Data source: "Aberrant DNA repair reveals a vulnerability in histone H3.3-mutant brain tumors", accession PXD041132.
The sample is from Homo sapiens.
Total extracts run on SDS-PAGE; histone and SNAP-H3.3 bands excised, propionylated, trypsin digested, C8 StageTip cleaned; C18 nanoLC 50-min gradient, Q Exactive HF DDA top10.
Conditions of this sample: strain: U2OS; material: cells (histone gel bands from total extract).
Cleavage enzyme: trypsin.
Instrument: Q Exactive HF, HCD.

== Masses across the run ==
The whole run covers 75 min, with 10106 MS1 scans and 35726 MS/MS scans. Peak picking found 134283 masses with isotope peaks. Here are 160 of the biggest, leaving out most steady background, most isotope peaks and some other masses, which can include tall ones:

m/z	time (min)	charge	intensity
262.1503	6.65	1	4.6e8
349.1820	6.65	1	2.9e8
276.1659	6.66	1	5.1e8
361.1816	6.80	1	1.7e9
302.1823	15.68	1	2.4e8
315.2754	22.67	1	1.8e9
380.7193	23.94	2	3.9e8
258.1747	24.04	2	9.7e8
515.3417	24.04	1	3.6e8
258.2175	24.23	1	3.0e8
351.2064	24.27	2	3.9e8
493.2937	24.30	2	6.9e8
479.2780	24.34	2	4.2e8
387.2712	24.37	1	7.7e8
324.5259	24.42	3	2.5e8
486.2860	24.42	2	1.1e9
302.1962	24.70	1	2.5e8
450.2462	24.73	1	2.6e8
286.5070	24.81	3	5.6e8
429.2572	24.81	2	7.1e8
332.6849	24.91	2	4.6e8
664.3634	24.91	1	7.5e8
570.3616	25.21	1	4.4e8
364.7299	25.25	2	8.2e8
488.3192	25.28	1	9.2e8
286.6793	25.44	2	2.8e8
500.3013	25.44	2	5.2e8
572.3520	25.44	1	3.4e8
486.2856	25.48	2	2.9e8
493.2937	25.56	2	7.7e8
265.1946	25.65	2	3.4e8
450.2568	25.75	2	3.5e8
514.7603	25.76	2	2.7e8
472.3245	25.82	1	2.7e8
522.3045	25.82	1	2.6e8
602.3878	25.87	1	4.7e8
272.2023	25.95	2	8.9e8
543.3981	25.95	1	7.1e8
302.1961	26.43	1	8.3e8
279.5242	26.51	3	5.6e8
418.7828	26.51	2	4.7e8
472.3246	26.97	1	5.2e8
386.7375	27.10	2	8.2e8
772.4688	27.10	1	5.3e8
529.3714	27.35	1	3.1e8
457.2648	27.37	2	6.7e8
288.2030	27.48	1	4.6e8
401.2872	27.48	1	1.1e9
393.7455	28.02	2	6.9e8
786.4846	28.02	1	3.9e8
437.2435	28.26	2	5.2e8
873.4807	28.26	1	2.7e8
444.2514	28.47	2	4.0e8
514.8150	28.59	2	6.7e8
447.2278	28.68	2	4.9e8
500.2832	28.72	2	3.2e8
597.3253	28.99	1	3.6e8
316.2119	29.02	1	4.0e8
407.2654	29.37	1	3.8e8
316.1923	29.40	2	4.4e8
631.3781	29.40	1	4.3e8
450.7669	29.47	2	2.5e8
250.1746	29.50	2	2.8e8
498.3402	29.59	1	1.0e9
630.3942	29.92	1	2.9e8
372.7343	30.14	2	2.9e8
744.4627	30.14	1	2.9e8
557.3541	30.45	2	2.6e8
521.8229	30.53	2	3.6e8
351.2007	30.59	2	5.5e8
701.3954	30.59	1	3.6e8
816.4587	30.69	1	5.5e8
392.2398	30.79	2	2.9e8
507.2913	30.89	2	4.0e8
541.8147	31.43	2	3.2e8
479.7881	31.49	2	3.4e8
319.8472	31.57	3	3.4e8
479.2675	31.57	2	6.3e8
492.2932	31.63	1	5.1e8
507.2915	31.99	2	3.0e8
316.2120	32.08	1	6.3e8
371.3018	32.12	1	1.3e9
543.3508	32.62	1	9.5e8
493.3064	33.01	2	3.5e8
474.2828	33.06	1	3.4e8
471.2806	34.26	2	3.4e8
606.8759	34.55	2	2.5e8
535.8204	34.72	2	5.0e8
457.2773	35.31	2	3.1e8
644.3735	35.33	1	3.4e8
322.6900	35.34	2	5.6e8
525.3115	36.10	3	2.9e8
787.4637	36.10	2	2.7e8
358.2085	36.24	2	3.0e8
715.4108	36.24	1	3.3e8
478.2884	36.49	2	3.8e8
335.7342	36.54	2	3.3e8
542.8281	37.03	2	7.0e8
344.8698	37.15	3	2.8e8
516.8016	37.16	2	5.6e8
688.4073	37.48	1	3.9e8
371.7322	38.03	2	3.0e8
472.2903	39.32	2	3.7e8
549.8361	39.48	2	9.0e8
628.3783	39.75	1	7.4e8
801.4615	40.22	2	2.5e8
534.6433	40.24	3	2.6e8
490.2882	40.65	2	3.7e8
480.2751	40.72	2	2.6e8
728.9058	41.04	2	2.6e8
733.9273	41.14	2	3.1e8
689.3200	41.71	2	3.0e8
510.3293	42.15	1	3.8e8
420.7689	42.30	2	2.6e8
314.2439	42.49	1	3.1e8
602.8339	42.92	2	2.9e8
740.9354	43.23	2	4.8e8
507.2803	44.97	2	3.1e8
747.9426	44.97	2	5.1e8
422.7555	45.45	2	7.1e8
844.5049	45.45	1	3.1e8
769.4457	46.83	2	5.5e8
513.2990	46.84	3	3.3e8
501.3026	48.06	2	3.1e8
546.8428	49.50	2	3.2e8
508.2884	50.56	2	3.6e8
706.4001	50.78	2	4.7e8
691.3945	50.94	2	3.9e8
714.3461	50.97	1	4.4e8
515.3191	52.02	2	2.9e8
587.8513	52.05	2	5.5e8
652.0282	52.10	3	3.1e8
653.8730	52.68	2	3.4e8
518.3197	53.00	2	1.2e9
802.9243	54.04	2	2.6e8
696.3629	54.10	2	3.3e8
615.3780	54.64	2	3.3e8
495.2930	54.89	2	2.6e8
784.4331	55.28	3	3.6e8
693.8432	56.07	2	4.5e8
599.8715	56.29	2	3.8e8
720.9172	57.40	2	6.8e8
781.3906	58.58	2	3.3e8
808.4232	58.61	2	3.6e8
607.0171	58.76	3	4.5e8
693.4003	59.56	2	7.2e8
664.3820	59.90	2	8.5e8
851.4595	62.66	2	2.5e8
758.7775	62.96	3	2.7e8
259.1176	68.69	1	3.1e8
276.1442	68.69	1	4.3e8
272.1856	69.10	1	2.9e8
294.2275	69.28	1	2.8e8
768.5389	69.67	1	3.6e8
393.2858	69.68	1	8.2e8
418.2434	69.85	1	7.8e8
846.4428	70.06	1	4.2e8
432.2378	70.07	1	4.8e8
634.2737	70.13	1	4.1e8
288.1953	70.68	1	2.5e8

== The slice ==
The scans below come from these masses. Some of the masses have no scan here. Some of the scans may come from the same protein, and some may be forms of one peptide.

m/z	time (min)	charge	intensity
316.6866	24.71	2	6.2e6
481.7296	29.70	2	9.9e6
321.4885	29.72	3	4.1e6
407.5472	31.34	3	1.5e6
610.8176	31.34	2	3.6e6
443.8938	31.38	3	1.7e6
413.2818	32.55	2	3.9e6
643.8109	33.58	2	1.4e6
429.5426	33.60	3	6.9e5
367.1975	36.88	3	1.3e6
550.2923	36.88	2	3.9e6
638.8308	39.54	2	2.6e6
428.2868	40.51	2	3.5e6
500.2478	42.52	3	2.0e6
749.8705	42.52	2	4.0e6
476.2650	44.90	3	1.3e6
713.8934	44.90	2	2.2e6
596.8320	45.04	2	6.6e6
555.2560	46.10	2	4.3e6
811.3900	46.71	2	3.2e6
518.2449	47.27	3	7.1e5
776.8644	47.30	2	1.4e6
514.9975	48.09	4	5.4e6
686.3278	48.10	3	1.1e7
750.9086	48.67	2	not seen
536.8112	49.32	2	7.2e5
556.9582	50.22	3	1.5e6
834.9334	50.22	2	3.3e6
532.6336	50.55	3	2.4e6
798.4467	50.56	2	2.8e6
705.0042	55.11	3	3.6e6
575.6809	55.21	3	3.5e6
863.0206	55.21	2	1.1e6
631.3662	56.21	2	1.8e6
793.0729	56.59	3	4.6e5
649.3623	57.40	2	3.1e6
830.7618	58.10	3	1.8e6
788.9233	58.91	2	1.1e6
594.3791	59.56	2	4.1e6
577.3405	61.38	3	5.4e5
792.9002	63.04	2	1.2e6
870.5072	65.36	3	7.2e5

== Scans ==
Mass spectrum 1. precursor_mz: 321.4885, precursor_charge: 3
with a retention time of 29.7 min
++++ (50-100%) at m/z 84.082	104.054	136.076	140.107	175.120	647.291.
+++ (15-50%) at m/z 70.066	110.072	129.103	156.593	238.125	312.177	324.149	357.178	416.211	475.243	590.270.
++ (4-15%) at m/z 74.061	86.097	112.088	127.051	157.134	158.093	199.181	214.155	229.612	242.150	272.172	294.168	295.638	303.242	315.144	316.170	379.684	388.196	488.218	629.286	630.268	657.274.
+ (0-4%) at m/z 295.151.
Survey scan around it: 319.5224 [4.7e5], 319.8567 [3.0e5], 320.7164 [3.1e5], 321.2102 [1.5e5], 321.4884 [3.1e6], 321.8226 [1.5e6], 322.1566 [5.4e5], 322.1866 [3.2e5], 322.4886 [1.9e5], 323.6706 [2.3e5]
Putative peptide: MK(prop)GDYHR
Certainty: 90%
Fragment annotation: 175.120 = y1 +R | 312.177 = y2 +H | 156.593 = y2^2 | 475.243 = y3 +Y | 238.125 = y3^2 | 590.270 = y4 +D | 295.638 = y4^2 | 647.291 = y5 +G | 324.149 = y5^2 | 416.211 = y6^2 +K(prop) | 316.170 = b2 +MK(prop) | 488.218 = b4 +GD | 158.093 = y1-NH3 | 294.168 = y2-H2O | 295.151 = y2-NH3 | 229.612 = y3-NH3^2 | 629.286 = y5-H2O | 630.268 = y5-NH3 | 315.144 = y5-H2O^2 | 214.155 = int(K(prop)G-CO) | 242.150 = int(K(prop)G) | 357.178 = int(K(prop)GD) | 104.054 = immonium M | 110.072 = immonium H | 112.088 = immonium R-NH3 | 136.076 = immonium Y

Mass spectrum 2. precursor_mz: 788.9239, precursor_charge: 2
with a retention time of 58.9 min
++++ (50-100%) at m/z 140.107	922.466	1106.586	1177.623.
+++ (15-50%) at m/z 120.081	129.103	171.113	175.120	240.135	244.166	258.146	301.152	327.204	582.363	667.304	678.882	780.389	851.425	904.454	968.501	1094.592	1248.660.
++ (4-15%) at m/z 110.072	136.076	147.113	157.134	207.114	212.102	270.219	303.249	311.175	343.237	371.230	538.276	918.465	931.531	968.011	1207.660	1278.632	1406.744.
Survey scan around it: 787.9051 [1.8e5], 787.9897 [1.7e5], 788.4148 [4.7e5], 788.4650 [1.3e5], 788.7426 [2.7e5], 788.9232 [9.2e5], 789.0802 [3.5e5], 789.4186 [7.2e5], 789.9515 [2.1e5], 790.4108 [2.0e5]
Putative peptide: VASAAAK(prop)AALEEFSR
Certainty: 90%
Fragment annotation: 175.120 = y1 +R | 667.304 = y5 | 780.389 = y6 +L | 851.425 = y7 +A | 922.466 = y8 +A | 1106.586 = y9 +K(prop) | 1177.623 = y10 +A | 1248.660 = y11 +A | 171.113 = b2 +VA | 258.146 = b3 +S | 904.454 = y8-H2O | 240.135 = b3-H2O | 311.175 = b4-H2O | 301.152 = int(ASAA) | 327.204 = int(AAK(prop)) | 120.081 = immonium F

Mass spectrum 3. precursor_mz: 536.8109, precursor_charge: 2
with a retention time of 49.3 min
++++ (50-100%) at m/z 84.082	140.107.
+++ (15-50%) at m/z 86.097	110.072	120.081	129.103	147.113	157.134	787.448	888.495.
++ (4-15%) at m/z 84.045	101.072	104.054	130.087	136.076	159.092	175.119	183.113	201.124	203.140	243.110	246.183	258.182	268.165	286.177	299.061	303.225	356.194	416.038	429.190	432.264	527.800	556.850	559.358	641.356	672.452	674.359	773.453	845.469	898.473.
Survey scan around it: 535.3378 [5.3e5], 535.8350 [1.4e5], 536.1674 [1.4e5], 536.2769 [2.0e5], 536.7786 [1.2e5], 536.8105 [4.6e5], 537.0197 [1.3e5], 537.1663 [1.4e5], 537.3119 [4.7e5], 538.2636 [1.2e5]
Putative peptide: K(prop)TINQWVK
Certainty: 85%
Lower-ranked matches: (prop)-KTINQWVK [5%]
The doubt is over which residue is modified.
Fragment annotation (best match): 147.113 = y1 +K | 246.183 = y2 +V | 432.264 = y3 +W | 674.359 = y5 +NQ | 787.448 = y6 +I | 888.495 = y7 +T | 286.177 = b2 +K(prop)T | 641.356 = b5 +INQ | 129.103 = y1-H2O | 130.087 = y1-NH3 | 268.165 = b2-H2O | 157.134 = a1 | 258.182 = a2 | 527.800 = parent-H2O^2 | 356.194 = int(INQ) | 429.190 = int(NQW) | 84.045 = immonium Q-NH3 | 84.082 = immonium K-NH3 | 86.097 = immonium L/I | 101.072 = immonium Q | 159.092 = immonium W

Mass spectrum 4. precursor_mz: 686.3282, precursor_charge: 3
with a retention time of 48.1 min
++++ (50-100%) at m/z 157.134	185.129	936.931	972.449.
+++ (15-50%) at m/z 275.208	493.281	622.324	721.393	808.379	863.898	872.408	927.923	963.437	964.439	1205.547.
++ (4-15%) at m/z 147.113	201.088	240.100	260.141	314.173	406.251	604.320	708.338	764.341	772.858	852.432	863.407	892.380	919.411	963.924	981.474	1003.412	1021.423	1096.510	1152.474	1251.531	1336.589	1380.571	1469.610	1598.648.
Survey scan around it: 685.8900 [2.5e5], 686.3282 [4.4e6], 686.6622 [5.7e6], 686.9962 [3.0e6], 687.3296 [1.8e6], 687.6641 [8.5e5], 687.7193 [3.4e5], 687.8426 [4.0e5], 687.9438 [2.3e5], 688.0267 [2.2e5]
Putative peptide: LAEQAERYDEMVESMKK
Certainty: 99%
Fragment annotation: 147.113 = y1 +K | 275.208 = y2 +K | 406.251 = y3 +M | 493.281 = y4 +S | 622.324 = y5 +E | 721.393 = y6 +V | 852.432 = y7 +M | 981.474 = y8 +E | 1096.510 = y9 +D | 708.338 = y11^2 +RY | 772.858 = y12^2 +E | 808.379 = y13^2 +A | 872.408 = y14^2 +Q | 936.931 = y15^2 +E | 972.449 = y16^2 +A | 185.129 = b2 +LA | 314.173 = b3 +E | 1205.547 = b10 | 1336.589 = b11 +M | 604.320 = y5-H2O | 764.341 = y12-NH3^2 | 863.407 = y14-H2O^2 | 863.898 = y14-NH3^2 | 927.923 = y15-H2O^2 | 963.437 = y16-H2O^2 | 157.134 = a2 | 201.088 = int(AE)

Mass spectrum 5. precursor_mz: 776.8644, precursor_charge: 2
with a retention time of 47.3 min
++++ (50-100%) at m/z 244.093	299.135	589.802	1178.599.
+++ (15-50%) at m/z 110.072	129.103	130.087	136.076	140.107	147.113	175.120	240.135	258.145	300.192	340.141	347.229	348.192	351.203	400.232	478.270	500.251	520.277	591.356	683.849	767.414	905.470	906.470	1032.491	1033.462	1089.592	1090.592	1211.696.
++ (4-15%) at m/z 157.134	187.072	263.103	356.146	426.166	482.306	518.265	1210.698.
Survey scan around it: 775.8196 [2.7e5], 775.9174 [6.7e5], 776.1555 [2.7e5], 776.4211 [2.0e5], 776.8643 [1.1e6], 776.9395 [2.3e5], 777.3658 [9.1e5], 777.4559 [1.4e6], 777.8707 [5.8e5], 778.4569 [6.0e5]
Putative peptide: GEGMPQYRNPFEK
Certainty: 90%
Fragment annotation: 147.113 = y1 +K | 520.277 = y4 +PFE | 1178.599 = y9 | 589.802 = y9^2 | 187.072 = b2 +GE | 244.093 = b3 +G | 1033.462 = b9 | 129.103 = y1-H2O | 130.087 = y1-NH3 | 258.145 = y2-H2O | 136.076 = immonium Y

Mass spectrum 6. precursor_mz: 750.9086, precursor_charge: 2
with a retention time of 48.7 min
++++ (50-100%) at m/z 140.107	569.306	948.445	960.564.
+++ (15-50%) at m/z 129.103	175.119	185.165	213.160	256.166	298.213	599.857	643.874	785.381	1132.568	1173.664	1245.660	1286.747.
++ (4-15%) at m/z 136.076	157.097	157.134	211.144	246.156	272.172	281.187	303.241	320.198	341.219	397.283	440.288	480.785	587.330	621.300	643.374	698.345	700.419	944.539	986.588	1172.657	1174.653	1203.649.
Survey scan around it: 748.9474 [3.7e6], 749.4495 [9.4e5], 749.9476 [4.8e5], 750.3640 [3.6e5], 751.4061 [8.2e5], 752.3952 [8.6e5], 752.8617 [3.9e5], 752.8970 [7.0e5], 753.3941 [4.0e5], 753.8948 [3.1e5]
Putative peptide: GVVIK(prop)YSEPPEAR
Certainty: 90%
Fragment annotation: 175.119 = y1 +R | 246.156 = y2 +A | 569.306 = y5 +PPE | 698.345 = y6 +E | 785.381 = y7 +S | 948.445 = y8 +Y | 1132.568 = y9 +K(prop) | 1245.660 = y10 +I | 157.097 = b2 +GV | 256.166 = b3 +V | 129.103 = a2 | 185.165 = int(VI-CO) | 213.160 = int(VI) | 298.213 = int(IK(prop)) | 397.283 = int(VIK(prop)) | 136.076 = immonium Y

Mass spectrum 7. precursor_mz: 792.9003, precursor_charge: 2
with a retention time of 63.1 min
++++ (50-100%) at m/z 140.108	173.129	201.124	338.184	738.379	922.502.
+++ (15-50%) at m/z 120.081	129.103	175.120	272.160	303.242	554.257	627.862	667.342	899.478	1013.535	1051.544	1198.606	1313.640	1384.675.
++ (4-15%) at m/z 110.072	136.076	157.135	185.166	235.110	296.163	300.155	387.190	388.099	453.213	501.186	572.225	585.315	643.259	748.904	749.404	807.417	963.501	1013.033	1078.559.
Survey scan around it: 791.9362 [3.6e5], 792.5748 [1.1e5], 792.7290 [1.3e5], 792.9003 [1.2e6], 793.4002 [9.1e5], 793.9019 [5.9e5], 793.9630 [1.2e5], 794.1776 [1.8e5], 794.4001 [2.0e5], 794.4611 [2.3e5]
Putative peptide: SLADFEK(prop)ALTDYR
Certainty: 90%
Fragment annotation: 175.120 = y1 +R | 338.184 = y2 +Y | 453.213 = y3 +D | 554.257 = y4 +T | 667.342 = y5 +L | 738.379 = y6 +A | 922.502 = y7 +K(prop) | 1051.544 = y8 +E | 1198.606 = y9 +F | 1313.640 = y10 +D | 1384.675 = y11 +A | 201.124 = b2 +SL | 272.160 = b3 +A | 387.190 = b4 +D | 1013.535 = b9-H2O | 173.129 = a2 | 300.155 = int(LAD) | 120.081 = immonium F | 136.076 = immonium Y

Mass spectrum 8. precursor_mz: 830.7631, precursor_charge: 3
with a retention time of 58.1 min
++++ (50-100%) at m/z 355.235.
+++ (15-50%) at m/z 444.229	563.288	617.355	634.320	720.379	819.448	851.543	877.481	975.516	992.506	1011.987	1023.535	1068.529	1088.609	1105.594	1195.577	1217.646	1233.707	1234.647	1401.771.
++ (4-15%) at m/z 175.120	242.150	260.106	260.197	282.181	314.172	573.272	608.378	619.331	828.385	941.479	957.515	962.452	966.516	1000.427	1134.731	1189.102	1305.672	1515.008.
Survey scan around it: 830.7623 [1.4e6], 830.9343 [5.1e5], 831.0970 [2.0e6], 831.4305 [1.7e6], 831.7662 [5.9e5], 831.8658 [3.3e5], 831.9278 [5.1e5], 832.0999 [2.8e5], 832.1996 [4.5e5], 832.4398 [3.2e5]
Putative peptide: LGK(prop)IVDRIDNDGDGFVTTEELK
Certainty: 90%
Fragment annotation: 260.197 = y2 +LK | 619.331 = y5 +TEE | 720.379 = y6 +T | 819.448 = y7 +V | 966.516 = y8 +F | 1023.535 = y9 +G | 1195.577 = y11 +GD | 962.452 = y17^2 | 1011.987 = y18^2 +V | 1068.529 = y19^2 +I | 1189.102 = y21^2 +GK(prop) | 355.235 = b3 +LGK(prop) | 242.150 = int(GK(prop))

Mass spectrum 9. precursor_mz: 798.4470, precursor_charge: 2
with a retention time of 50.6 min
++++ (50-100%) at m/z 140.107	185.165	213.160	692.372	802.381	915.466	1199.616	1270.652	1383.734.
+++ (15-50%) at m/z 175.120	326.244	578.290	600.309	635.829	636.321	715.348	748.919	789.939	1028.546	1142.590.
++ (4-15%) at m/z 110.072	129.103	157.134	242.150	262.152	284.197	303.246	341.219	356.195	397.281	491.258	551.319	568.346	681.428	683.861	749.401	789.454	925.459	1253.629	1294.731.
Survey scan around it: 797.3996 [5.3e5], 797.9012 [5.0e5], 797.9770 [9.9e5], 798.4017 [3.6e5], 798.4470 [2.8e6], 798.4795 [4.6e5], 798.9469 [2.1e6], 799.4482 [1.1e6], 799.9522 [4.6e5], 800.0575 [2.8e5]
Putative peptide: VILAGNLLSHSTQSR
Certainty: 99%
Fragment annotation: 175.120 = y1 +R | 262.152 = y2 +S | 491.258 = y4 +TQ | 578.290 = y5 +S | 715.348 = y6 +H | 802.381 = y7 +S | 915.466 = y8 +L | 1028.546 = y9 +L | 1142.590 = y10 +N | 1199.616 = y11 +G | 600.309 = y11^2 | 1270.652 = y12 +A | 635.829 = y12^2 | 1383.734 = y13 +L | 692.372 = y13^2 | 748.919 = y14^2 +I | 213.160 = b2 +VI | 326.244 = b3 +L | 397.281 = b4 +A | 568.346 = b6 +GN | 681.428 = b7 +L | 1253.629 = y12-NH3 | 683.861 = y13-NH3^2 | 551.319 = b6-NH3 | 185.165 = a2 | 789.939 = parent-NH3^2 | 242.150 = int(LAG) | 341.219 = int(NLL) | 356.195 = int(LAGN) | 110.072 = immonium H

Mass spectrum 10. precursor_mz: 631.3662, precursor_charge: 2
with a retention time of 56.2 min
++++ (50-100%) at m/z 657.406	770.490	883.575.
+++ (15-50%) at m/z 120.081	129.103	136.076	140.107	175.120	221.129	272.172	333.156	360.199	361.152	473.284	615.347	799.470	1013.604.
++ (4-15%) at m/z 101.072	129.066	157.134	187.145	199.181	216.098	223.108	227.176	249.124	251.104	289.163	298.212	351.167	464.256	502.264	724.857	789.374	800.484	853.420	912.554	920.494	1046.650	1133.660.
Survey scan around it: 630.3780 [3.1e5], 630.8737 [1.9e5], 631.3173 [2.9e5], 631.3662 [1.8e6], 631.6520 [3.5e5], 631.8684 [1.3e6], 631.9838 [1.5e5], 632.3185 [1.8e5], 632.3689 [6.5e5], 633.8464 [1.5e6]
Putative peptide: GASYILK(prop)LANR
Certainty: 90%
Fragment annotation: 175.120 = y1 +R | 289.163 = y2 +N | 360.199 = y3 +A | 473.284 = y4 +L | 657.406 = y5 +K(prop) | 770.490 = y6 +L | 883.575 = y7 +I | 1133.660 = y9 +SY | 129.066 = b2 +GA | 216.098 = b3 +S | 361.152 = b4-H2O | 101.072 = a2 | 199.181 = int(IL-CO) | 223.108 = int(SY-CO) | 227.176 = int(IL) | 251.104 = int(SY) | 298.212 = int(LK(prop)) | 136.076 = immonium Y

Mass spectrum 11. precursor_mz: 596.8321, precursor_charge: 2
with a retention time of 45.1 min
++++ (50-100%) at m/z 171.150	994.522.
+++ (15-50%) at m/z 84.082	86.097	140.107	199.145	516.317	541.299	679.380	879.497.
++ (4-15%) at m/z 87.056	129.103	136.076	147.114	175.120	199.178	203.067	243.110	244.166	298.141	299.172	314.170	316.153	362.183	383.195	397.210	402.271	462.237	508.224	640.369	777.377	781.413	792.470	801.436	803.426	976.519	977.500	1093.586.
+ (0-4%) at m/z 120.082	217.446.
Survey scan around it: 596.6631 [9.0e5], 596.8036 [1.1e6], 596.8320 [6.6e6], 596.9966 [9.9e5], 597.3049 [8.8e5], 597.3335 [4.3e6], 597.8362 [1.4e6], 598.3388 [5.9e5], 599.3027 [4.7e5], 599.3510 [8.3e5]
Putative peptide: VVDSLYNK(prop)AK
Certainty: 90%
Fragment annotation: 147.114 = y1 +K | 402.271 = y3 +K(prop)A | 516.317 = y4 +N | 679.380 = y5 +Y | 792.470 = y6 +L | 879.497 = y7 +S | 994.522 = y8 +D | 1093.586 = y9 +V | 199.145 = b2 +VV | 314.170 = b3 +D | 129.103 = y1-H2O | 976.519 = y8-H2O | 977.500 = y8-NH3 | 383.195 = b4-H2O | 171.150 = a2 | 203.067 = int(DS) | 298.141 = int(DSL-H2O) | 299.172 = int(NK(prop)) | 316.153 = int(DSL) | 462.237 = int(YNK(prop)) | 84.082 = immonium K-NH3 | 86.097 = immonium L/I | 87.056 = immonium N | 136.076 = immonium Y

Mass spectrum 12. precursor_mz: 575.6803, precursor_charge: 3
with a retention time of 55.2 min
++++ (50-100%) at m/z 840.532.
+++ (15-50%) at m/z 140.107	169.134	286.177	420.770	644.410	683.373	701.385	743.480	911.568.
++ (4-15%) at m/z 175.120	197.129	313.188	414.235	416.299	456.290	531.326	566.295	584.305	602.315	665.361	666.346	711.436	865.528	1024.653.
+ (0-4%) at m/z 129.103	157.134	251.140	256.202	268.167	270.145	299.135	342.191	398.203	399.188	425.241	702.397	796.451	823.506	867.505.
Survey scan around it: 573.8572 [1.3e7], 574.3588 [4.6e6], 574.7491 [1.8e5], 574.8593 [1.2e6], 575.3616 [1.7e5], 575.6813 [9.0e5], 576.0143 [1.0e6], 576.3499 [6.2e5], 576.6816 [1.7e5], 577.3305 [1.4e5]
Putative peptide: TK(prop)QSTVLAPVIDLKR
Certainty: 85%
Fragment annotation: 175.120 = y1 +R | 416.299 = y3 +LK | 531.326 = y4 +D | 644.410 = y5 +I | 743.480 = y6 +V | 840.532 = y7 +P | 420.770 = y7^2 | 911.568 = y8 +A | 456.290 = y8^2 | 1024.653 = y9 +L | 286.177 = b2 +TK(prop) | 414.235 = b3 +Q | 251.140 = b4^2 +S | 602.315 = b5 +T | 701.385 = b6 +V | 823.506 = y7-NH3 | 711.436 = y13-H2O^2 | 268.167 = b2-H2O | 584.305 = b5-H2O | 683.373 = b6-H2O | 342.191 = b6-H2O^2 | 796.451 = b7-H2O | 169.134 = int(PV-CO) | 197.129 = int(PV) | 313.188 = int(K(prop)Q) | 425.241 = int(PVID)

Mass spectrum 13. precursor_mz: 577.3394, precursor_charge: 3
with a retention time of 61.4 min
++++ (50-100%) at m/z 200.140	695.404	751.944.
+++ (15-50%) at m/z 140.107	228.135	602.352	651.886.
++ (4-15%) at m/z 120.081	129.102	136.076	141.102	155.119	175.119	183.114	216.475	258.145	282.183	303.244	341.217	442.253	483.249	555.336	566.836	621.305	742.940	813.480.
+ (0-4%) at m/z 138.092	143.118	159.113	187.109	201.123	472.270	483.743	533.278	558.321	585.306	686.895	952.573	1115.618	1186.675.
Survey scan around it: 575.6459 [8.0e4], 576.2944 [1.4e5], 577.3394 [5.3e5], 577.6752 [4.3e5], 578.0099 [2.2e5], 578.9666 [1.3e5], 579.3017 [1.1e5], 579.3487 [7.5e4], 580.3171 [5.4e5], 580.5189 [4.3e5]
Putative peptide: NLLSVAYK(prop)NVIGARR
Certainty: 40%
Fragment annotation: 175.119 = y1 +R | 566.836 = y9^2 | 602.352 = y10^2 +A | 651.886 = y11^2 +V | 695.404 = y12^2 +S | 751.944 = y13^2 +L | 228.135 = b2 +NL | 341.217 = b3 +L | 442.253 = y4-NH3 | 555.336 = y5-NH3 | 952.573 = y8-NH3 | 558.321 = y9-NH3^2 | 1186.675 = y10-NH3 | 686.895 = y12-NH3^2 | 742.940 = y13-H2O^2 | 200.140 = a2 | 159.113 = int(SV-CO) | 183.114 = int(LS-H2O) | 187.109 = int(SV) | 201.123 = int(LS) | 258.145 = int(SVA) | 136.076 = immonium Y

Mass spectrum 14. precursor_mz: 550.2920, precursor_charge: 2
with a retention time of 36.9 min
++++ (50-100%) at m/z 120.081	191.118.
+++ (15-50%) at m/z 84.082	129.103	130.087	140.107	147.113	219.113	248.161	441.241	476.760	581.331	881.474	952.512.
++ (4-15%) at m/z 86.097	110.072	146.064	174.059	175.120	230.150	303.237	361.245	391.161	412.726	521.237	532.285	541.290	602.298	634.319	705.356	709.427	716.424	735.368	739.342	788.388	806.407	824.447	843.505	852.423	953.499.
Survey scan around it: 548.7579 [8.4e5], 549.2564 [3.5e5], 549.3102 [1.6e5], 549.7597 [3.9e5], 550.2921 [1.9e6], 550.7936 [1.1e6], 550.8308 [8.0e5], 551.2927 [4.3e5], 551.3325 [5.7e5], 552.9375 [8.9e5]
Putative peptide: FAGDKGYLTK
Certainty: 99%
Fragment annotation: 147.113 = y1 +K | 248.161 = y2 +T | 361.245 = y3 +L | 581.331 = y5 +GY | 709.427 = y6 +K | 824.447 = y7 +D | 412.726 = y7^2 | 881.474 = y8 +G | 441.241 = y8^2 | 952.512 = y9 +A | 476.760 = y9^2 | 219.113 = b2 +FA | 391.161 = b4 +GD | 739.342 = b7 +KGY | 852.423 = b8 +L | 129.103 = y1-H2O | 130.087 = y1-NH3 | 230.150 = y2-H2O | 191.118 = a2 | 541.290 = parent-H2O^2 | 84.082 = immonium K-NH3 | 86.097 = immonium L/I | 120.081 = immonium F

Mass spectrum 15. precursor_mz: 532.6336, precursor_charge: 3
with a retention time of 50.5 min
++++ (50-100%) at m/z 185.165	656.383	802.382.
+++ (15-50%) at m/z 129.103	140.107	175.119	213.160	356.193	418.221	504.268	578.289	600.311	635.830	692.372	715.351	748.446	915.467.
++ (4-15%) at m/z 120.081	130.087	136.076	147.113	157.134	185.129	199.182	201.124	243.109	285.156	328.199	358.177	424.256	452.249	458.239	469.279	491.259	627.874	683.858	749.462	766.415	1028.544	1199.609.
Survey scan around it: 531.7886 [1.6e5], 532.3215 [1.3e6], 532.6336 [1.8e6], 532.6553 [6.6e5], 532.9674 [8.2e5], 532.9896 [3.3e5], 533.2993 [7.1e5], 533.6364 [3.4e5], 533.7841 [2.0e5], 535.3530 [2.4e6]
Same neutral mass as scan 9, at another charge and at about the same time. The peaks in common include that scan's y6, y7, y8, y9, y11, y11^2, y12^2 and y13^2.
Putative peptide: VILAGNLLSHSTQSR
Certainty: 99%
Fragment annotation: 175.119 = y1 +R | 491.259 = y4 +TQS | 578.289 = y5 +S | 715.351 = y6 +H | 358.177 = y6^2 | 802.382 = y7 +S | 915.467 = y8 +L | 458.239 = y8^2 | 1028.544 = y9 +L | 1199.609 = y11 +GN | 600.311 = y11^2 | 635.830 = y12^2 +A | 692.372 = y13^2 +L | 213.160 = b2 +VI | 683.858 = y13-NH3^2 | 185.165 = a2 | 157.134 = int(LA-CO) | 185.129 = int(LA) | 201.124 = int(LS) | 243.109 = int(AGN) | 285.156 = int(GNL) | 356.193 = int(LAGN)

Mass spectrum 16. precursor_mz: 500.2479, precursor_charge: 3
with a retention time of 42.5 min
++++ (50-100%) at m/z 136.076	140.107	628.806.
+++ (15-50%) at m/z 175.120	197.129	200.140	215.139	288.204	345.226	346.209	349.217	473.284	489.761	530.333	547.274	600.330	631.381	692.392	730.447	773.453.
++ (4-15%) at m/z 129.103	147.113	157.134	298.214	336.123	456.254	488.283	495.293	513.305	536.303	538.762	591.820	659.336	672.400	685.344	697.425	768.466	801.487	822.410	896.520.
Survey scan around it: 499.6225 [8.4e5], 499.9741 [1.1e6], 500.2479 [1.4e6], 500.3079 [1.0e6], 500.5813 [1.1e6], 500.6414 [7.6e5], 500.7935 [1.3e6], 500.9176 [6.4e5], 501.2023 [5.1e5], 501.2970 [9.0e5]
Putative peptide: ELYDRYGEQGLR
Certainty: 99%
Fragment annotation: 175.120 = y1 +R | 288.204 = y2 +L | 345.226 = y3 +G | 473.284 = y4 +Q | 822.410 = y7 +YGE | 489.761 = y8^2 +R | 547.274 = y9^2 +D | 628.806 = y10^2 +Y | 685.344 = y11^2 +L | 456.254 = y4-NH3 | 538.762 = y9-NH3^2 | 215.139 = a2 | 136.076 = immonium Y

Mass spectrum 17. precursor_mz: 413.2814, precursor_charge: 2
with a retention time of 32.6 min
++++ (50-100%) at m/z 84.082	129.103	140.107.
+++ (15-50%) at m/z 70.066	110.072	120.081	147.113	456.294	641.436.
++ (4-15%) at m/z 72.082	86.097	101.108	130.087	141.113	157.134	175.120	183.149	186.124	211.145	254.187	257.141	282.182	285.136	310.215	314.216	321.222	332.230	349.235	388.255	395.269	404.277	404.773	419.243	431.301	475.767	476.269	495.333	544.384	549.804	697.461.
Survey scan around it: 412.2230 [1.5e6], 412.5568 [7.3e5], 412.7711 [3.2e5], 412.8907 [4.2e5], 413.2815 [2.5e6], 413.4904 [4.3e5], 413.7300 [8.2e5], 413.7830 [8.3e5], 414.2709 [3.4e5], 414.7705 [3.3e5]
Putative peptide: KPLVLQK
Certainty: 80%
Fragment annotation: 147.113 = y1 +K | 388.255 = y3 +LQ | 697.461 = y6 +PLV | 349.235 = y6^2 | 129.103 = y1-H2O | 130.087 = y1-NH3 | 321.222 = b3-H2O | 211.145 = b4-NH3^2 | 101.108 = a1 | 404.277 = parent-H2O^2 | 404.773 = parent-NH3^2 | 310.215 = int(PLV) | 70.066 = immonium P | 72.082 = immonium V | 84.082 = immonium K-NH3 | 86.097 = immonium L/I

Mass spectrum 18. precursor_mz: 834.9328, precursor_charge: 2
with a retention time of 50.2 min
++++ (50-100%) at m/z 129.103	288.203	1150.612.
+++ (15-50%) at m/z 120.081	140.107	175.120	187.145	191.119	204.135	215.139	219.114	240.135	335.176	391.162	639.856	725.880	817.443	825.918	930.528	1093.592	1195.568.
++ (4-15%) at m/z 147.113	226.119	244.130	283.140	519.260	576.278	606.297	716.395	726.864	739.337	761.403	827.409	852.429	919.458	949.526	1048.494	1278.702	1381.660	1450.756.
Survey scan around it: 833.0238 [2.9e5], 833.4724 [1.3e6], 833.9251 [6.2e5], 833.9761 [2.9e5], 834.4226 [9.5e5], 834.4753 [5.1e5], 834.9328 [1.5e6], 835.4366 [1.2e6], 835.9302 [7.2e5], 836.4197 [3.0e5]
Against scan 14, this peptide measures about 569.28 Da heavier. Shared peaks include that scan's b2, b4, b7 and b8. Moved by the same mass: scan 14's y1 to 716.395 (y5 here), y2 to 817.443 (y6 here), y3 to 930.528 (y7 here), y5 to 1150.612 (y9 here), y6 to 1278.702 (y10 here).
Putative peptide: FAGDKGYLTK(prop)EDLR
Certainty: 90%
Fragment annotation: 175.120 = y1 +R | 288.203 = y2 +L | 716.395 = y5 +K(prop)ED | 817.443 = y6 +T | 930.528 = y7 +L | 1093.592 = y8 +Y | 1150.612 = y9 +G | 1278.702 = y10 +K | 639.856 = y10^2 | 1450.756 = y12 +GD | 725.880 = y12^2 | 761.403 = y13^2 +A | 219.114 = b2 +FA | 391.162 = b4 +GD | 519.260 = b5 +K | 576.278 = b6 +G | 739.337 = b7 +Y | 852.429 = b8 +L | 1381.660 = b12 | 191.119 = a2 | 187.145 = int(LT-CO) | 215.139 = int(LT) | 244.130 = int(DK) | 120.081 = immonium F

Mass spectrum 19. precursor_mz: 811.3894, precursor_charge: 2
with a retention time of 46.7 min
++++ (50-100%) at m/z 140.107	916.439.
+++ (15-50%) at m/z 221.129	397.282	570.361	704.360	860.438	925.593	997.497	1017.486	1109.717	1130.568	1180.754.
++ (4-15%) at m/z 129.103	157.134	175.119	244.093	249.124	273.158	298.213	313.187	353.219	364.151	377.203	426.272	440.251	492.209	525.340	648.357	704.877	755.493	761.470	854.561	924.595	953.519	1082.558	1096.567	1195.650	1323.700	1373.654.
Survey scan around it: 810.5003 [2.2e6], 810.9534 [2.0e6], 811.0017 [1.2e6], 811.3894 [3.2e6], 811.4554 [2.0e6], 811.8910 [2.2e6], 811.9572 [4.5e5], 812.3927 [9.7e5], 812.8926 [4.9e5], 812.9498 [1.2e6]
Putative peptide: TFDQLTPDESK(prop)ER
Certainty: 90%
Fragment annotation: 175.119 = y1 +R | 704.360 = y5 | 916.439 = y7 +PD | 1017.486 = y8 +T | 1130.568 = y9 +L | 1373.654 = y11 +DQ | 249.124 = b2 +TF | 364.151 = b3 +D | 492.209 = b4 +Q | 221.129 = a2 | 440.251 = int(QLTP)

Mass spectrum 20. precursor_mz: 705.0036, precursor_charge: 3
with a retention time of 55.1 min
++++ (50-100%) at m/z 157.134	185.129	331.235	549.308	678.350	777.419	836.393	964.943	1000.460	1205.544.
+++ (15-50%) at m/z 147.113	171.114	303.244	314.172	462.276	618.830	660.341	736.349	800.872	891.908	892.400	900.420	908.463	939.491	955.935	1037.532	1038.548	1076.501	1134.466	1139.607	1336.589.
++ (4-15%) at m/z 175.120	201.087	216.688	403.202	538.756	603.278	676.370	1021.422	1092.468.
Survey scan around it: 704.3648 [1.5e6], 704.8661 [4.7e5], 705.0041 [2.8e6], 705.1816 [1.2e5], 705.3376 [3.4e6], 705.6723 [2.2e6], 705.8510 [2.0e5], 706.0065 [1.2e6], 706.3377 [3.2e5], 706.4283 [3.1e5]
Relative to scan 4, the neutral mass is about 56.03 Da heavier. Recurring here: scan 4's b2, b3, b10, b11 and y1. Moved by the same mass: that scan's y2 to 331.235, y3 to 462.276, y4 to 549.308, y5 to 678.350, y6 to 777.419.
Putative peptide: LAEQAERYDEMVESMK(prop)K
Certainty: 85%
Lower-ranked matches: LAEQAERYDEMVESMKK(prop) [5%]
The doubt is over which residue is modified.
Fragment annotation (best match): 147.113 = y1 +K | 331.235 = y2 +K(prop) | 462.276 = y3 +M | 549.308 = y4 +S | 678.350 = y5 +E | 777.419 = y6 +V | 908.463 = y7 +M | 736.349 = y11^2 | 800.872 = y12^2 +E | 836.393 = y13^2 +A | 900.420 = y14^2 +Q | 964.943 = y15^2 +E | 1000.460 = y16^2 +A | 185.129 = b2 +LA | 314.172 = b3 +E | 1076.501 = b9 | 538.756 = b9^2 | 1205.544 = b10 +E | 603.278 = b10^2 | 1336.589 = b11 +M | 660.341 = y5-H2O | 891.908 = y14-NH3^2 | 955.935 = y15-H2O^2 | 157.134 = a2 | 201.087 = int(AE) | 403.202 = int(SMK(prop))

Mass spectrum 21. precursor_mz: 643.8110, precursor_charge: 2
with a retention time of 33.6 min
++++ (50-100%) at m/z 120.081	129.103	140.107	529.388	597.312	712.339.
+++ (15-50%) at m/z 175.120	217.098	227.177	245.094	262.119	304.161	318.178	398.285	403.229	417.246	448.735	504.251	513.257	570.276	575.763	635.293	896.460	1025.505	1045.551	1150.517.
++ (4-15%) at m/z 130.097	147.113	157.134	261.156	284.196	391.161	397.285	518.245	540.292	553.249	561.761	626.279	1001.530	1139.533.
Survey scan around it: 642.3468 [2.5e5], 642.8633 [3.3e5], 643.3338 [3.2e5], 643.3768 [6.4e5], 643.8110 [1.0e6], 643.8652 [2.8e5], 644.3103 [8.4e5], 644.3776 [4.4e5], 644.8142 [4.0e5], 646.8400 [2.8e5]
Putative peptide: FNEK(prop)DGHVER
Certainty: 90%
Fragment annotation: 175.120 = y1 +R | 304.161 = y2 +E | 403.229 = y3 +V | 540.292 = y4 +H | 597.312 = y5 +G | 712.339 = y6 +D | 896.460 = y7 +K(prop) | 448.735 = y7^2 | 1025.505 = y8 +E | 513.257 = y8^2 | 1139.533 = y9 +N | 570.276 = y9^2 | 262.119 = b2 +FN | 391.161 = b3 +E | 504.251 = y8-H2O^2 | 561.761 = y9-NH3^2 | 245.094 = b2-NH3 | 635.293 = parent-NH3^2 | 120.081 = immonium F

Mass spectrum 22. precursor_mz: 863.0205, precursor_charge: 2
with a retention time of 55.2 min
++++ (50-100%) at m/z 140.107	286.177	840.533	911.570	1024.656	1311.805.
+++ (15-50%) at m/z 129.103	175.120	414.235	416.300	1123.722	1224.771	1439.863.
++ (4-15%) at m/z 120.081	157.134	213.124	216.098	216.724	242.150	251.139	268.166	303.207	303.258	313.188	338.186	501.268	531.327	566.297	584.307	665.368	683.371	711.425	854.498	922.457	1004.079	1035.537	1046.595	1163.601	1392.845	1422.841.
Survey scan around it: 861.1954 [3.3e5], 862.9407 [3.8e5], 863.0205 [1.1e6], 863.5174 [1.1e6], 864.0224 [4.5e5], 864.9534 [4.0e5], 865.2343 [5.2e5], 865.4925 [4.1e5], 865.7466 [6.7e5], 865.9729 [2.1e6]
The same neutral mass as scan 12, at another charge and at about the same time. Shared peaks include that scan's b2, b3, y1, y3, y4, y7, y8 and y9.
Putative peptide: TK(prop)QSTVLAPVIDLKR
Certainty: 90%
Fragment annotation: 175.120 = y1 +R | 416.300 = y3 +LK | 531.327 = y4 +D | 840.533 = y7 +PVI | 911.570 = y8 +A | 1024.656 = y9 +L | 1123.722 = y10 +V | 1224.771 = y11 +T | 1311.805 = y12 +S | 1439.863 = y13 +Q | 286.177 = b2 +TK(prop) | 414.235 = b3 +Q | 501.268 = b4 +S | 711.425 = y13-H2O^2 | 268.166 = b2-H2O | 584.307 = b5-H2O | 683.371 = b6-H2O | 854.498 = parent-NH3^2 | 216.098 = int(QS) | 313.188 = int(K(prop)Q)

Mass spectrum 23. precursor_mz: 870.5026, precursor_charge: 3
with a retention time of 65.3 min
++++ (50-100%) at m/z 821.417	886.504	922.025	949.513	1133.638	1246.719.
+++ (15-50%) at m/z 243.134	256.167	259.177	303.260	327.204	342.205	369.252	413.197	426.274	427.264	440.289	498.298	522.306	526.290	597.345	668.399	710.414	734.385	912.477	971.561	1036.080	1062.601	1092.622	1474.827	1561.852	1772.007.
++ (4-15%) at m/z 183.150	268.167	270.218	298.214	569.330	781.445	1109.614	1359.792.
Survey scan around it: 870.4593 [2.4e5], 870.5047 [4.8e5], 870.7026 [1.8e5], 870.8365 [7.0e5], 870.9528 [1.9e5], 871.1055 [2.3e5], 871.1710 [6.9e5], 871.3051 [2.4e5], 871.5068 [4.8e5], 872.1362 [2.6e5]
Putative peptide: VAAK(prop)LEVAPISDIIAIKSPDTFVR
Certainty: 90%
Fragment annotation: 522.306 = y4 | 734.385 = y6 +PD | 821.417 = y7 +S | 949.513 = y8 +K | 1062.601 = y9 +I | 1133.638 = y10 +A | 1246.719 = y11 +I | 1359.792 = y12 +I | 1474.827 = y13 +D | 1561.852 = y14 +S | 781.445 = y14^2 | 1772.007 = y16 +PI | 886.504 = y16^2 | 922.025 = y17^2 +A | 971.561 = y18^2 +V | 1036.080 = y19^2 +E | 1092.622 = y20^2 +L | 426.274 = b4 | 668.399 = b6 +LE | 243.134 = int(LE) | 256.167 = int(AK(prop)) | 268.167 = int(VAP) | 270.218 = int(K(prop)L-CO) | 298.214 = int(K(prop)L) | 327.204 = int(AAK(prop)) | 342.205 = int(LEV) | 369.252 = int(AK(prop)L) | 440.289 = int(AAK(prop)L) | 498.298 = int(AK(prop)LE) | 526.290 = int(PISDI)

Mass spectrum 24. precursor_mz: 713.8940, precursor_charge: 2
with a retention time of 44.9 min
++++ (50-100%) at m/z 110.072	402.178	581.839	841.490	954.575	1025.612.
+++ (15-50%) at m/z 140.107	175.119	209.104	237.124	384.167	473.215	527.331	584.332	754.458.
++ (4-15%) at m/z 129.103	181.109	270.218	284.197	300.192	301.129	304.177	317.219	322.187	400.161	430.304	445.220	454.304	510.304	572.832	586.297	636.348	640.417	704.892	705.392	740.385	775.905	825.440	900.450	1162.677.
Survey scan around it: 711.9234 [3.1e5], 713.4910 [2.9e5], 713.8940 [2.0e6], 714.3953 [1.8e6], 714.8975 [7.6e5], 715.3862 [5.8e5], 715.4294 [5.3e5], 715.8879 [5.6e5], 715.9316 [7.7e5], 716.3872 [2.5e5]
Putative peptide: TYHALSNLPK(prop)AR
Certainty: 85%
Fragment annotation: 175.119 = y1 +R | 527.331 = y4 +PK(prop)A | 640.417 = y5 +L | 754.458 = y6 +N | 841.490 = y7 +S | 954.575 = y8 +L | 1025.612 = y9 +A | 1162.677 = y10 +H | 581.839 = y10^2 | 402.178 = b3 +TYH | 473.215 = b4 +A | 586.297 = b5 +L | 510.304 = y4-NH3 | 572.832 = y10-H2O^2 | 384.167 = b3-H2O | 237.124 = a2 | 445.220 = a4 | 704.892 = parent-H2O^2 | 181.109 = int(HA-CO) | 209.104 = int(HA) | 301.129 = int(YH) | 322.187 = int(HAL) | 110.072 = immonium H | 705.392 = parent-H2O^2+i

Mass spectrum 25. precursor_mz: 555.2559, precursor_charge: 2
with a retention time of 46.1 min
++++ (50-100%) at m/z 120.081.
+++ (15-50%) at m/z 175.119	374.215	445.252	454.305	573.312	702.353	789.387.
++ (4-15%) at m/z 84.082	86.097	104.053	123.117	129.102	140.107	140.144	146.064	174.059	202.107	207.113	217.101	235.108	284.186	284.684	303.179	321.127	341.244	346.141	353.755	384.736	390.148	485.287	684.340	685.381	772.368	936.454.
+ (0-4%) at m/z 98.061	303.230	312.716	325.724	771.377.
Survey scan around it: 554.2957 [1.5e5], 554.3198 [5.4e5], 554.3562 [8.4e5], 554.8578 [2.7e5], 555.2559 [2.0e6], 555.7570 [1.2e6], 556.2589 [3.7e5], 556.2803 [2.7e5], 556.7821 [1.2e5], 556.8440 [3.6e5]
Putative peptide: (ac)-MFSEQAAQR
Certainty: 99%
Fragment annotation: 175.119 = y1 +R | 303.179 = y2 +Q | 374.215 = y3 +A | 445.252 = y4 +A | 573.312 = y5 +Q | 702.353 = y6 +E | 789.387 = y7 +S | 936.454 = y8 +F | 174.059 = b1 +(ac)-M | 321.127 = b2 +F | 684.340 = y6-H2O | 771.377 = y7-H2O | 390.148 = b3-H2O | 146.064 = a1 | 207.113 = int(FS-CO) | 235.108 = int(FS) | 104.053 = immonium M | 120.081 = immonium F

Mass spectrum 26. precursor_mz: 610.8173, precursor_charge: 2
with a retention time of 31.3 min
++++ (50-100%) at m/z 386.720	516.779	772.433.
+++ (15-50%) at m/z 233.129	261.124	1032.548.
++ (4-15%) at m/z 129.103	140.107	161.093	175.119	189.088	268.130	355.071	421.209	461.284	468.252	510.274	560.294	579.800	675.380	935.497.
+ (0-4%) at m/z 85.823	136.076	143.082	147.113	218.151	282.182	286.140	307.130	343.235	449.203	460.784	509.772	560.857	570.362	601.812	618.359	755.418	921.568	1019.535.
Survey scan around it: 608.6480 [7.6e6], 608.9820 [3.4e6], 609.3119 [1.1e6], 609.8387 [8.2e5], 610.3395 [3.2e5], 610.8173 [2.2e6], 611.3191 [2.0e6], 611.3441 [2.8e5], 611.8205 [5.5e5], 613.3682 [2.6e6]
Putative peptide: TSPYPGSKVER
Certainty: 99%
Fragment annotation: 175.119 = y1 +R | 618.359 = y5 | 675.380 = y6 +G | 772.433 = y7 +P | 386.720 = y7^2 | 935.497 = y8 +Y | 468.252 = y8^2 | 1032.548 = y9 +P | 516.779 = y9^2 | 560.294 = y10^2 +S | 189.088 = b2 +TS | 286.140 = b3 +P | 449.203 = b4 +Y | 268.130 = b3-H2O | 161.093 = a2 | 421.209 = a4 | 601.812 = parent-H2O^2 | 233.129 = int(PY-CO) | 261.124 = int(PY) | 136.076 = immonium Y

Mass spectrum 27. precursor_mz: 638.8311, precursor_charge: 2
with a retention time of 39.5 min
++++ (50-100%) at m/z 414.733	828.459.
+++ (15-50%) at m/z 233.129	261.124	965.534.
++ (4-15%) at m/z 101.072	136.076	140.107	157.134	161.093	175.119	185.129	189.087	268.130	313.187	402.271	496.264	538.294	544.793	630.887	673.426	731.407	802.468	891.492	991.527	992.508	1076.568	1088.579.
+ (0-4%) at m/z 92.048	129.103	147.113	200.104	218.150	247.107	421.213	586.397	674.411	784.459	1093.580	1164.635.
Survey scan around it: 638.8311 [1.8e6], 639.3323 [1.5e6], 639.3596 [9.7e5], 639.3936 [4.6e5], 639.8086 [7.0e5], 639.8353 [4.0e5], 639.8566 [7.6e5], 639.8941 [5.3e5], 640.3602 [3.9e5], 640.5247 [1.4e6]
Relative to scan 26, this peptide measures about 56.03 Da heavier. Recurring here: that scan's b2 and y1. Shifted by that mass, divided by the ion's charge: that scan's y6 to 731.407, y7 to 828.459, y7^2 to 414.733, y8 to 991.527, y8^2 to 496.264.
Putative peptide: TSPYPGSK(prop)VER
Certainty: 80%
Fragment annotation: 175.119 = y1 +R | 731.407 = y6 | 828.459 = y7 +P | 414.733 = y7^2 | 991.527 = y8 +Y | 496.264 = y8^2 | 1088.579 = y9 +P | 544.793 = y9^2 | 189.087 = b2 +TS | 268.130 = b3-H2O | 161.093 = a2 | 233.129 = int(PY-CO) | 261.124 = int(PY) | 136.076 = immonium Y

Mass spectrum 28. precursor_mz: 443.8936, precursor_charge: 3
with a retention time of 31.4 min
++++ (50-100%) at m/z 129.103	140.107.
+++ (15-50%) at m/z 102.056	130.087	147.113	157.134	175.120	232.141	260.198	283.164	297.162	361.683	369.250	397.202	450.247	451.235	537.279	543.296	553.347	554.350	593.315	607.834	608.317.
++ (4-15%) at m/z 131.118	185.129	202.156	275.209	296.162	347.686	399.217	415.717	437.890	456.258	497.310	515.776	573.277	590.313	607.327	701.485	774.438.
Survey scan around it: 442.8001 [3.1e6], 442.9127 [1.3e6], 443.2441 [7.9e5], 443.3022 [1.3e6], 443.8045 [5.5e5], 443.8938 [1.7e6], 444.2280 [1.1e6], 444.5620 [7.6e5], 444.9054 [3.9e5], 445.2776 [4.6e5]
Putative peptide: K(prop)DRHEASGFAR
Certainty: 50%
Lower-ranked matches: (prop)-KDRHEASGFAR [40%]
The doubt is over which residue is modified.
Fragment annotation (best match): 175.120 = y1 +R | 450.247 = y4 +GFA | 537.279 = y5 +S | 608.317 = y6 +A | 573.277 = y10^2 | 456.258 = b3 +K(prop)DR | 593.315 = b4 +H | 297.162 = b4^2 | 361.683 = b5^2 +E | 397.202 = b6^2 +A | 157.134 = a1 | 437.890 = parent-H2O^3 | 102.056 = immonium E

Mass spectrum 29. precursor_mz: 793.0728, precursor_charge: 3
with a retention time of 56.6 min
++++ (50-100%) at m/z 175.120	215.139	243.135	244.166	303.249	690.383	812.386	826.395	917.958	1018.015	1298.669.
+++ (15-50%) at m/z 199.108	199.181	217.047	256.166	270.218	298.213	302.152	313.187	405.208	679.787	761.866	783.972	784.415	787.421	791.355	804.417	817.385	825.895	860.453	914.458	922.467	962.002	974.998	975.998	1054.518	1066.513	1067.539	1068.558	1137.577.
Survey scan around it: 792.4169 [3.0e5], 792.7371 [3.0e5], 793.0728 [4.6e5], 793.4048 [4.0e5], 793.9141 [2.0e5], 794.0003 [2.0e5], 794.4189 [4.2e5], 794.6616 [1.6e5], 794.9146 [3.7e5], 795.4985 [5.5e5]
Putative peptide: ELVSLK(prop)QEQQAFKEAADTER as its M+1 isotope
Certainty: 40%
Fragment annotation: 175.120 = y1 +R | 405.208 = y3 +TE | 791.355 = y7 | 1066.513 = y9 +FK | 761.866 = y13^2 | 825.895 = y14^2 +Q | 917.958 = y15^2 +K(prop) | 1018.015 = y17^2 +SL | 1067.539 = y18^2 +V | 243.135 = b2 +EL | 817.385 = y14-NH3^2 | 215.139 = a2 | 826.395 = y14^2+i

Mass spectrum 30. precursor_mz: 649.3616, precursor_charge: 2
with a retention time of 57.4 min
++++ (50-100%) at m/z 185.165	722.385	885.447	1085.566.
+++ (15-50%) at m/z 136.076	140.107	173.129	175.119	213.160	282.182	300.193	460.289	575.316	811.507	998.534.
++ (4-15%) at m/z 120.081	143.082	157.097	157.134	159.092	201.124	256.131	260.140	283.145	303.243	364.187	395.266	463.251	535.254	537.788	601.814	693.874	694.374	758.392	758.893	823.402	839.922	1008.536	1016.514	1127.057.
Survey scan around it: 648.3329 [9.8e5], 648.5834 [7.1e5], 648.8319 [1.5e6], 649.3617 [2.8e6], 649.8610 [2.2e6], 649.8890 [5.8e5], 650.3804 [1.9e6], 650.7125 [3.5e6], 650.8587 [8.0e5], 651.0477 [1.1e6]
Putative peptide: LVSLYFDTK(prop)R
Certainty: 90%
Fragment annotation: 175.119 = y1 +R | 460.289 = y3 +TK(prop) | 575.316 = y4 +D | 722.385 = y5 +F | 885.447 = y6 +Y | 998.534 = y7 +L | 1085.566 = y8 +S | 213.160 = b2 +LV | 300.193 = b3 +S | 282.182 = b3-H2O | 395.266 = b4-H2O | 185.165 = a2 | 173.129 = int(SL-CO) | 201.124 = int(SL) | 364.187 = int(SLY) | 120.081 = immonium F | 136.076 = immonium Y

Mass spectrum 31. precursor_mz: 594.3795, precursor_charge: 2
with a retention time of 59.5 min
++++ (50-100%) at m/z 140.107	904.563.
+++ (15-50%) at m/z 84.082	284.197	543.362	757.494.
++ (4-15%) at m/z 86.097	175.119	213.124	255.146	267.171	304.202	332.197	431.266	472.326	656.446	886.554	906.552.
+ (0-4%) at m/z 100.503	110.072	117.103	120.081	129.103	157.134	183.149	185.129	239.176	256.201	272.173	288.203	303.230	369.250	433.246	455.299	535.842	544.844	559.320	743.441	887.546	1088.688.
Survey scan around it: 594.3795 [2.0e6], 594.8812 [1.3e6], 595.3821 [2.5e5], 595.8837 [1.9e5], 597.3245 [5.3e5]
Putative peptide: VK(prop)FTLAK(prop)IR
Certainty: 90%
Fragment annotation: 175.119 = y1 +R | 288.203 = y2 +I | 472.326 = y3 +K(prop) | 543.362 = y4 +A | 656.446 = y5 +L | 757.494 = y6 +T | 904.563 = y7 +F | 1088.688 = y8 +K(prop) | 544.844 = y8^2 | 284.197 = b2 +VK(prop) | 431.266 = b3 +F | 455.299 = y3-NH3 | 886.554 = y7-H2O | 535.842 = y8-H2O^2 | 267.171 = b2-NH3 | 256.201 = a2 | 157.134 = int(LA-CO) | 185.129 = int(LA) | 304.202 = int(K(prop)F-CO) | 332.197 = int(K(prop)F) | 369.250 = int(LAK(prop)) | 433.246 = int(K(prop)FT) | 86.097 = immonium L/I | 120.081 = immonium F

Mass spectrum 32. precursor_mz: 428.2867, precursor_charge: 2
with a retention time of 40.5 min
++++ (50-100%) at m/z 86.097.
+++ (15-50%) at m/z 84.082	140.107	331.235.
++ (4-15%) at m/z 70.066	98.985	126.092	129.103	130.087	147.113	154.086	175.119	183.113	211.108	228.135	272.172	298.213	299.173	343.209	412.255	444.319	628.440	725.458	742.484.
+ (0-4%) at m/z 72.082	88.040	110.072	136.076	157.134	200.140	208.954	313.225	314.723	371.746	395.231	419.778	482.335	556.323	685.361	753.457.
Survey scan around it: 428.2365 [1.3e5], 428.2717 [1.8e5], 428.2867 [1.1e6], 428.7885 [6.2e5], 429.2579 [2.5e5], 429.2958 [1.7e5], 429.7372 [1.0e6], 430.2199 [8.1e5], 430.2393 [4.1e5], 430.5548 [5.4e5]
Putative peptide: LAINLLAK
Certainty: 75%
Fragment annotation: 147.113 = y1 +K | 331.235 = y3 +LA | 444.319 = y4 +L | 742.484 = y7 +AIN | 371.746 = y7^2 | 298.213 = b3 +LAI | 412.255 = b4 +N | 129.103 = y1-H2O | 130.087 = y1-NH3 | 200.140 = y2-H2O | 313.225 = y3-H2O | 725.458 = y7-NH3 | 395.231 = b4-NH3 | 157.134 = a2 | 419.778 = parent-NH3^2 | 228.135 = int(IN) | 299.173 = int(AIN) | 84.082 = immonium K-NH3 | 86.097 = immonium L/I

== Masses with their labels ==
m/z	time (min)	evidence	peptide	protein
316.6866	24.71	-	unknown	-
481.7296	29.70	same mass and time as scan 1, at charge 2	MK(prop)GDYHR	YWHAE
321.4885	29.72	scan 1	MK(prop)GDYHR	YWHAE
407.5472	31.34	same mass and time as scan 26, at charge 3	TSPYPGSKVER	NUDT9
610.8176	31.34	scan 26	TSPYPGSKVER	NUDT9
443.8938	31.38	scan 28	K(prop)DRHEASGFAR (site uncertain)	RBM17
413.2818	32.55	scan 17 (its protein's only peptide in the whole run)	KPLVLQK (uncertain)	CCNB3, if the peptide is right (rests on one peptide)
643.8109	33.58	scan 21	FNEK(prop)DGHVER	NUDT9
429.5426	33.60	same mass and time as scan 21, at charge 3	FNEK(prop)DGHVER	NUDT9
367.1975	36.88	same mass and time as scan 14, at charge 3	FAGDKGYLTK	S100A10
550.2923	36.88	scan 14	FAGDKGYLTK	S100A10
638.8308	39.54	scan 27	TSPYPGSK(prop)VER (uncertain)	NUDT9, if the peptide is right
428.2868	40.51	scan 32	LAINLLAK (uncertain)	-
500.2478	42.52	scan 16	ELYDRYGEQGLR	DNAJA2
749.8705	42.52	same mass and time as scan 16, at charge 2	ELYDRYGEQGLR	DNAJA2
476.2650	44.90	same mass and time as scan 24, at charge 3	TYHALSNLPK(prop)AR	PSMD11
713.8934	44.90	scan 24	TYHALSNLPK(prop)AR	PSMD11
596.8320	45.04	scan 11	VVDSLYNK(prop)AK	PSMD11
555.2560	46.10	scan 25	(ac)-MFSEQAAQR	POLD2
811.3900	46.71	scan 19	TFDQLTPDESK(prop)ER	RCN1
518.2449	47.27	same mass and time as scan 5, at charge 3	GEGMPQYRNPFEK	DNAJA2
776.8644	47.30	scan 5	GEGMPQYRNPFEK	DNAJA2
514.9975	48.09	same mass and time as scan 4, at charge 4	LAEQAERYDEMVESMKK	YWHAE
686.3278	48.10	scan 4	LAEQAERYDEMVESMKK	YWHAE
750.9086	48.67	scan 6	GVVIK(prop)YSEPPEAR	SNIP1
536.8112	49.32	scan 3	K(prop)TINQWVK (site uncertain)	SERPINB1
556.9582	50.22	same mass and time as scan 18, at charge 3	FAGDKGYLTK(prop)EDLR	S100A10
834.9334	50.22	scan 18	FAGDKGYLTK(prop)EDLR	S100A10
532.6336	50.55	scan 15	VILAGNLLSHSTQSR	POLD2
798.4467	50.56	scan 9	VILAGNLLSHSTQSR	POLD2
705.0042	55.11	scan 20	LAEQAERYDEMVESMK(prop)K (site uncertain)	YWHAE
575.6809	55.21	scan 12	TK(prop)QSTVLAPVIDLKR	RBM17
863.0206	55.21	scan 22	TK(prop)QSTVLAPVIDLKR	RBM17
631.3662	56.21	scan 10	GASYILK(prop)LANR	SERPINB1
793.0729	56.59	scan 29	ELVSLK(prop)QEQQAFKEAADTER as its M+1 isotope (only a guess)	CKAP4, if the peptide is right
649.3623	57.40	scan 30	LVSLYFDTK(prop)R	PSMD11
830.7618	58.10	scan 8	LGK(prop)IVDRIDNDGDGFVTTEELK	RCN1
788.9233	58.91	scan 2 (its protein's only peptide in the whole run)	VASAAAK(prop)AALEEFSR	SMARCC1 (rests on one peptide)
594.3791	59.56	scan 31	VK(prop)FTLAK(prop)IR	RPS9
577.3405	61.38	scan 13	NLLSVAYK(prop)NVIGARR (only a guess)	YWHAE, if the peptide is right
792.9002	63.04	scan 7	SLADFEK(prop)ALTDYR	PSMD11
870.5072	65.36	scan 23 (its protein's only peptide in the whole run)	VAAK(prop)LEVAPISDIIAIKSPDTFVR	ETFA (rests on one peptide)

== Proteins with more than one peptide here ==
- Scans 1, 4 and 20: 2 peptides of 14-3-3 protein epsilon (YWHAE, P62258). These scans cover residues 13-29 and 124-130 of its 255 residues. Scan 13 may belong here too.
- Scans 3 and 10: 2 peptides of Leukocyte elastase inhibitor (SERPINB1, P30740). These scans cover residues 81-91 and 130-137 of its 379 residues.
- Scans 5 and 16: 2 peptides of DnaJ homolog subfamily A member 2 (DNAJA2, O60884). These scans cover residues 64-75 and 314-326 of its 412 residues.
- Scans 7, 11, 24 and 30: 4 peptides of 26S proteasome non-ATPase regulatory subunit 11 (PSMD11, O00231). These scans cover residues 133-142, 176-187, 298-310 and 410-419 of its 422 residues.
- Scans 8 and 19: 2 peptides of Reticulocalbin-1 (RCN1, Q15293). These scans cover residues 71-105 of its 331 residues.
- Scans 9, 15 and 25: 2 peptides of DNA polymerase delta subunit 2 (POLD2, P49005). These scans cover residues 1-9 and 241-255 of its 469 residues.
- Scans 12, 22 and 28: 2 peptides of Splicing factor 45 (RBM17, Q96I25). These scans cover residues 45-59 and 139-149 of its 401 residues.
- Scans 14 and 18: 2 peptides of Protein S100-A10 (S100A10, P60903). These scans cover residues 19-32 of its 97 residues.
- Scans 21 and 26: 2 peptides of ADP-ribose pyrophosphatase, mitochondrial (NUDT9, Q9BW91). These scans cover residues 67-77 and 124-133 of its 350 residues. Scan 27 may belong here too.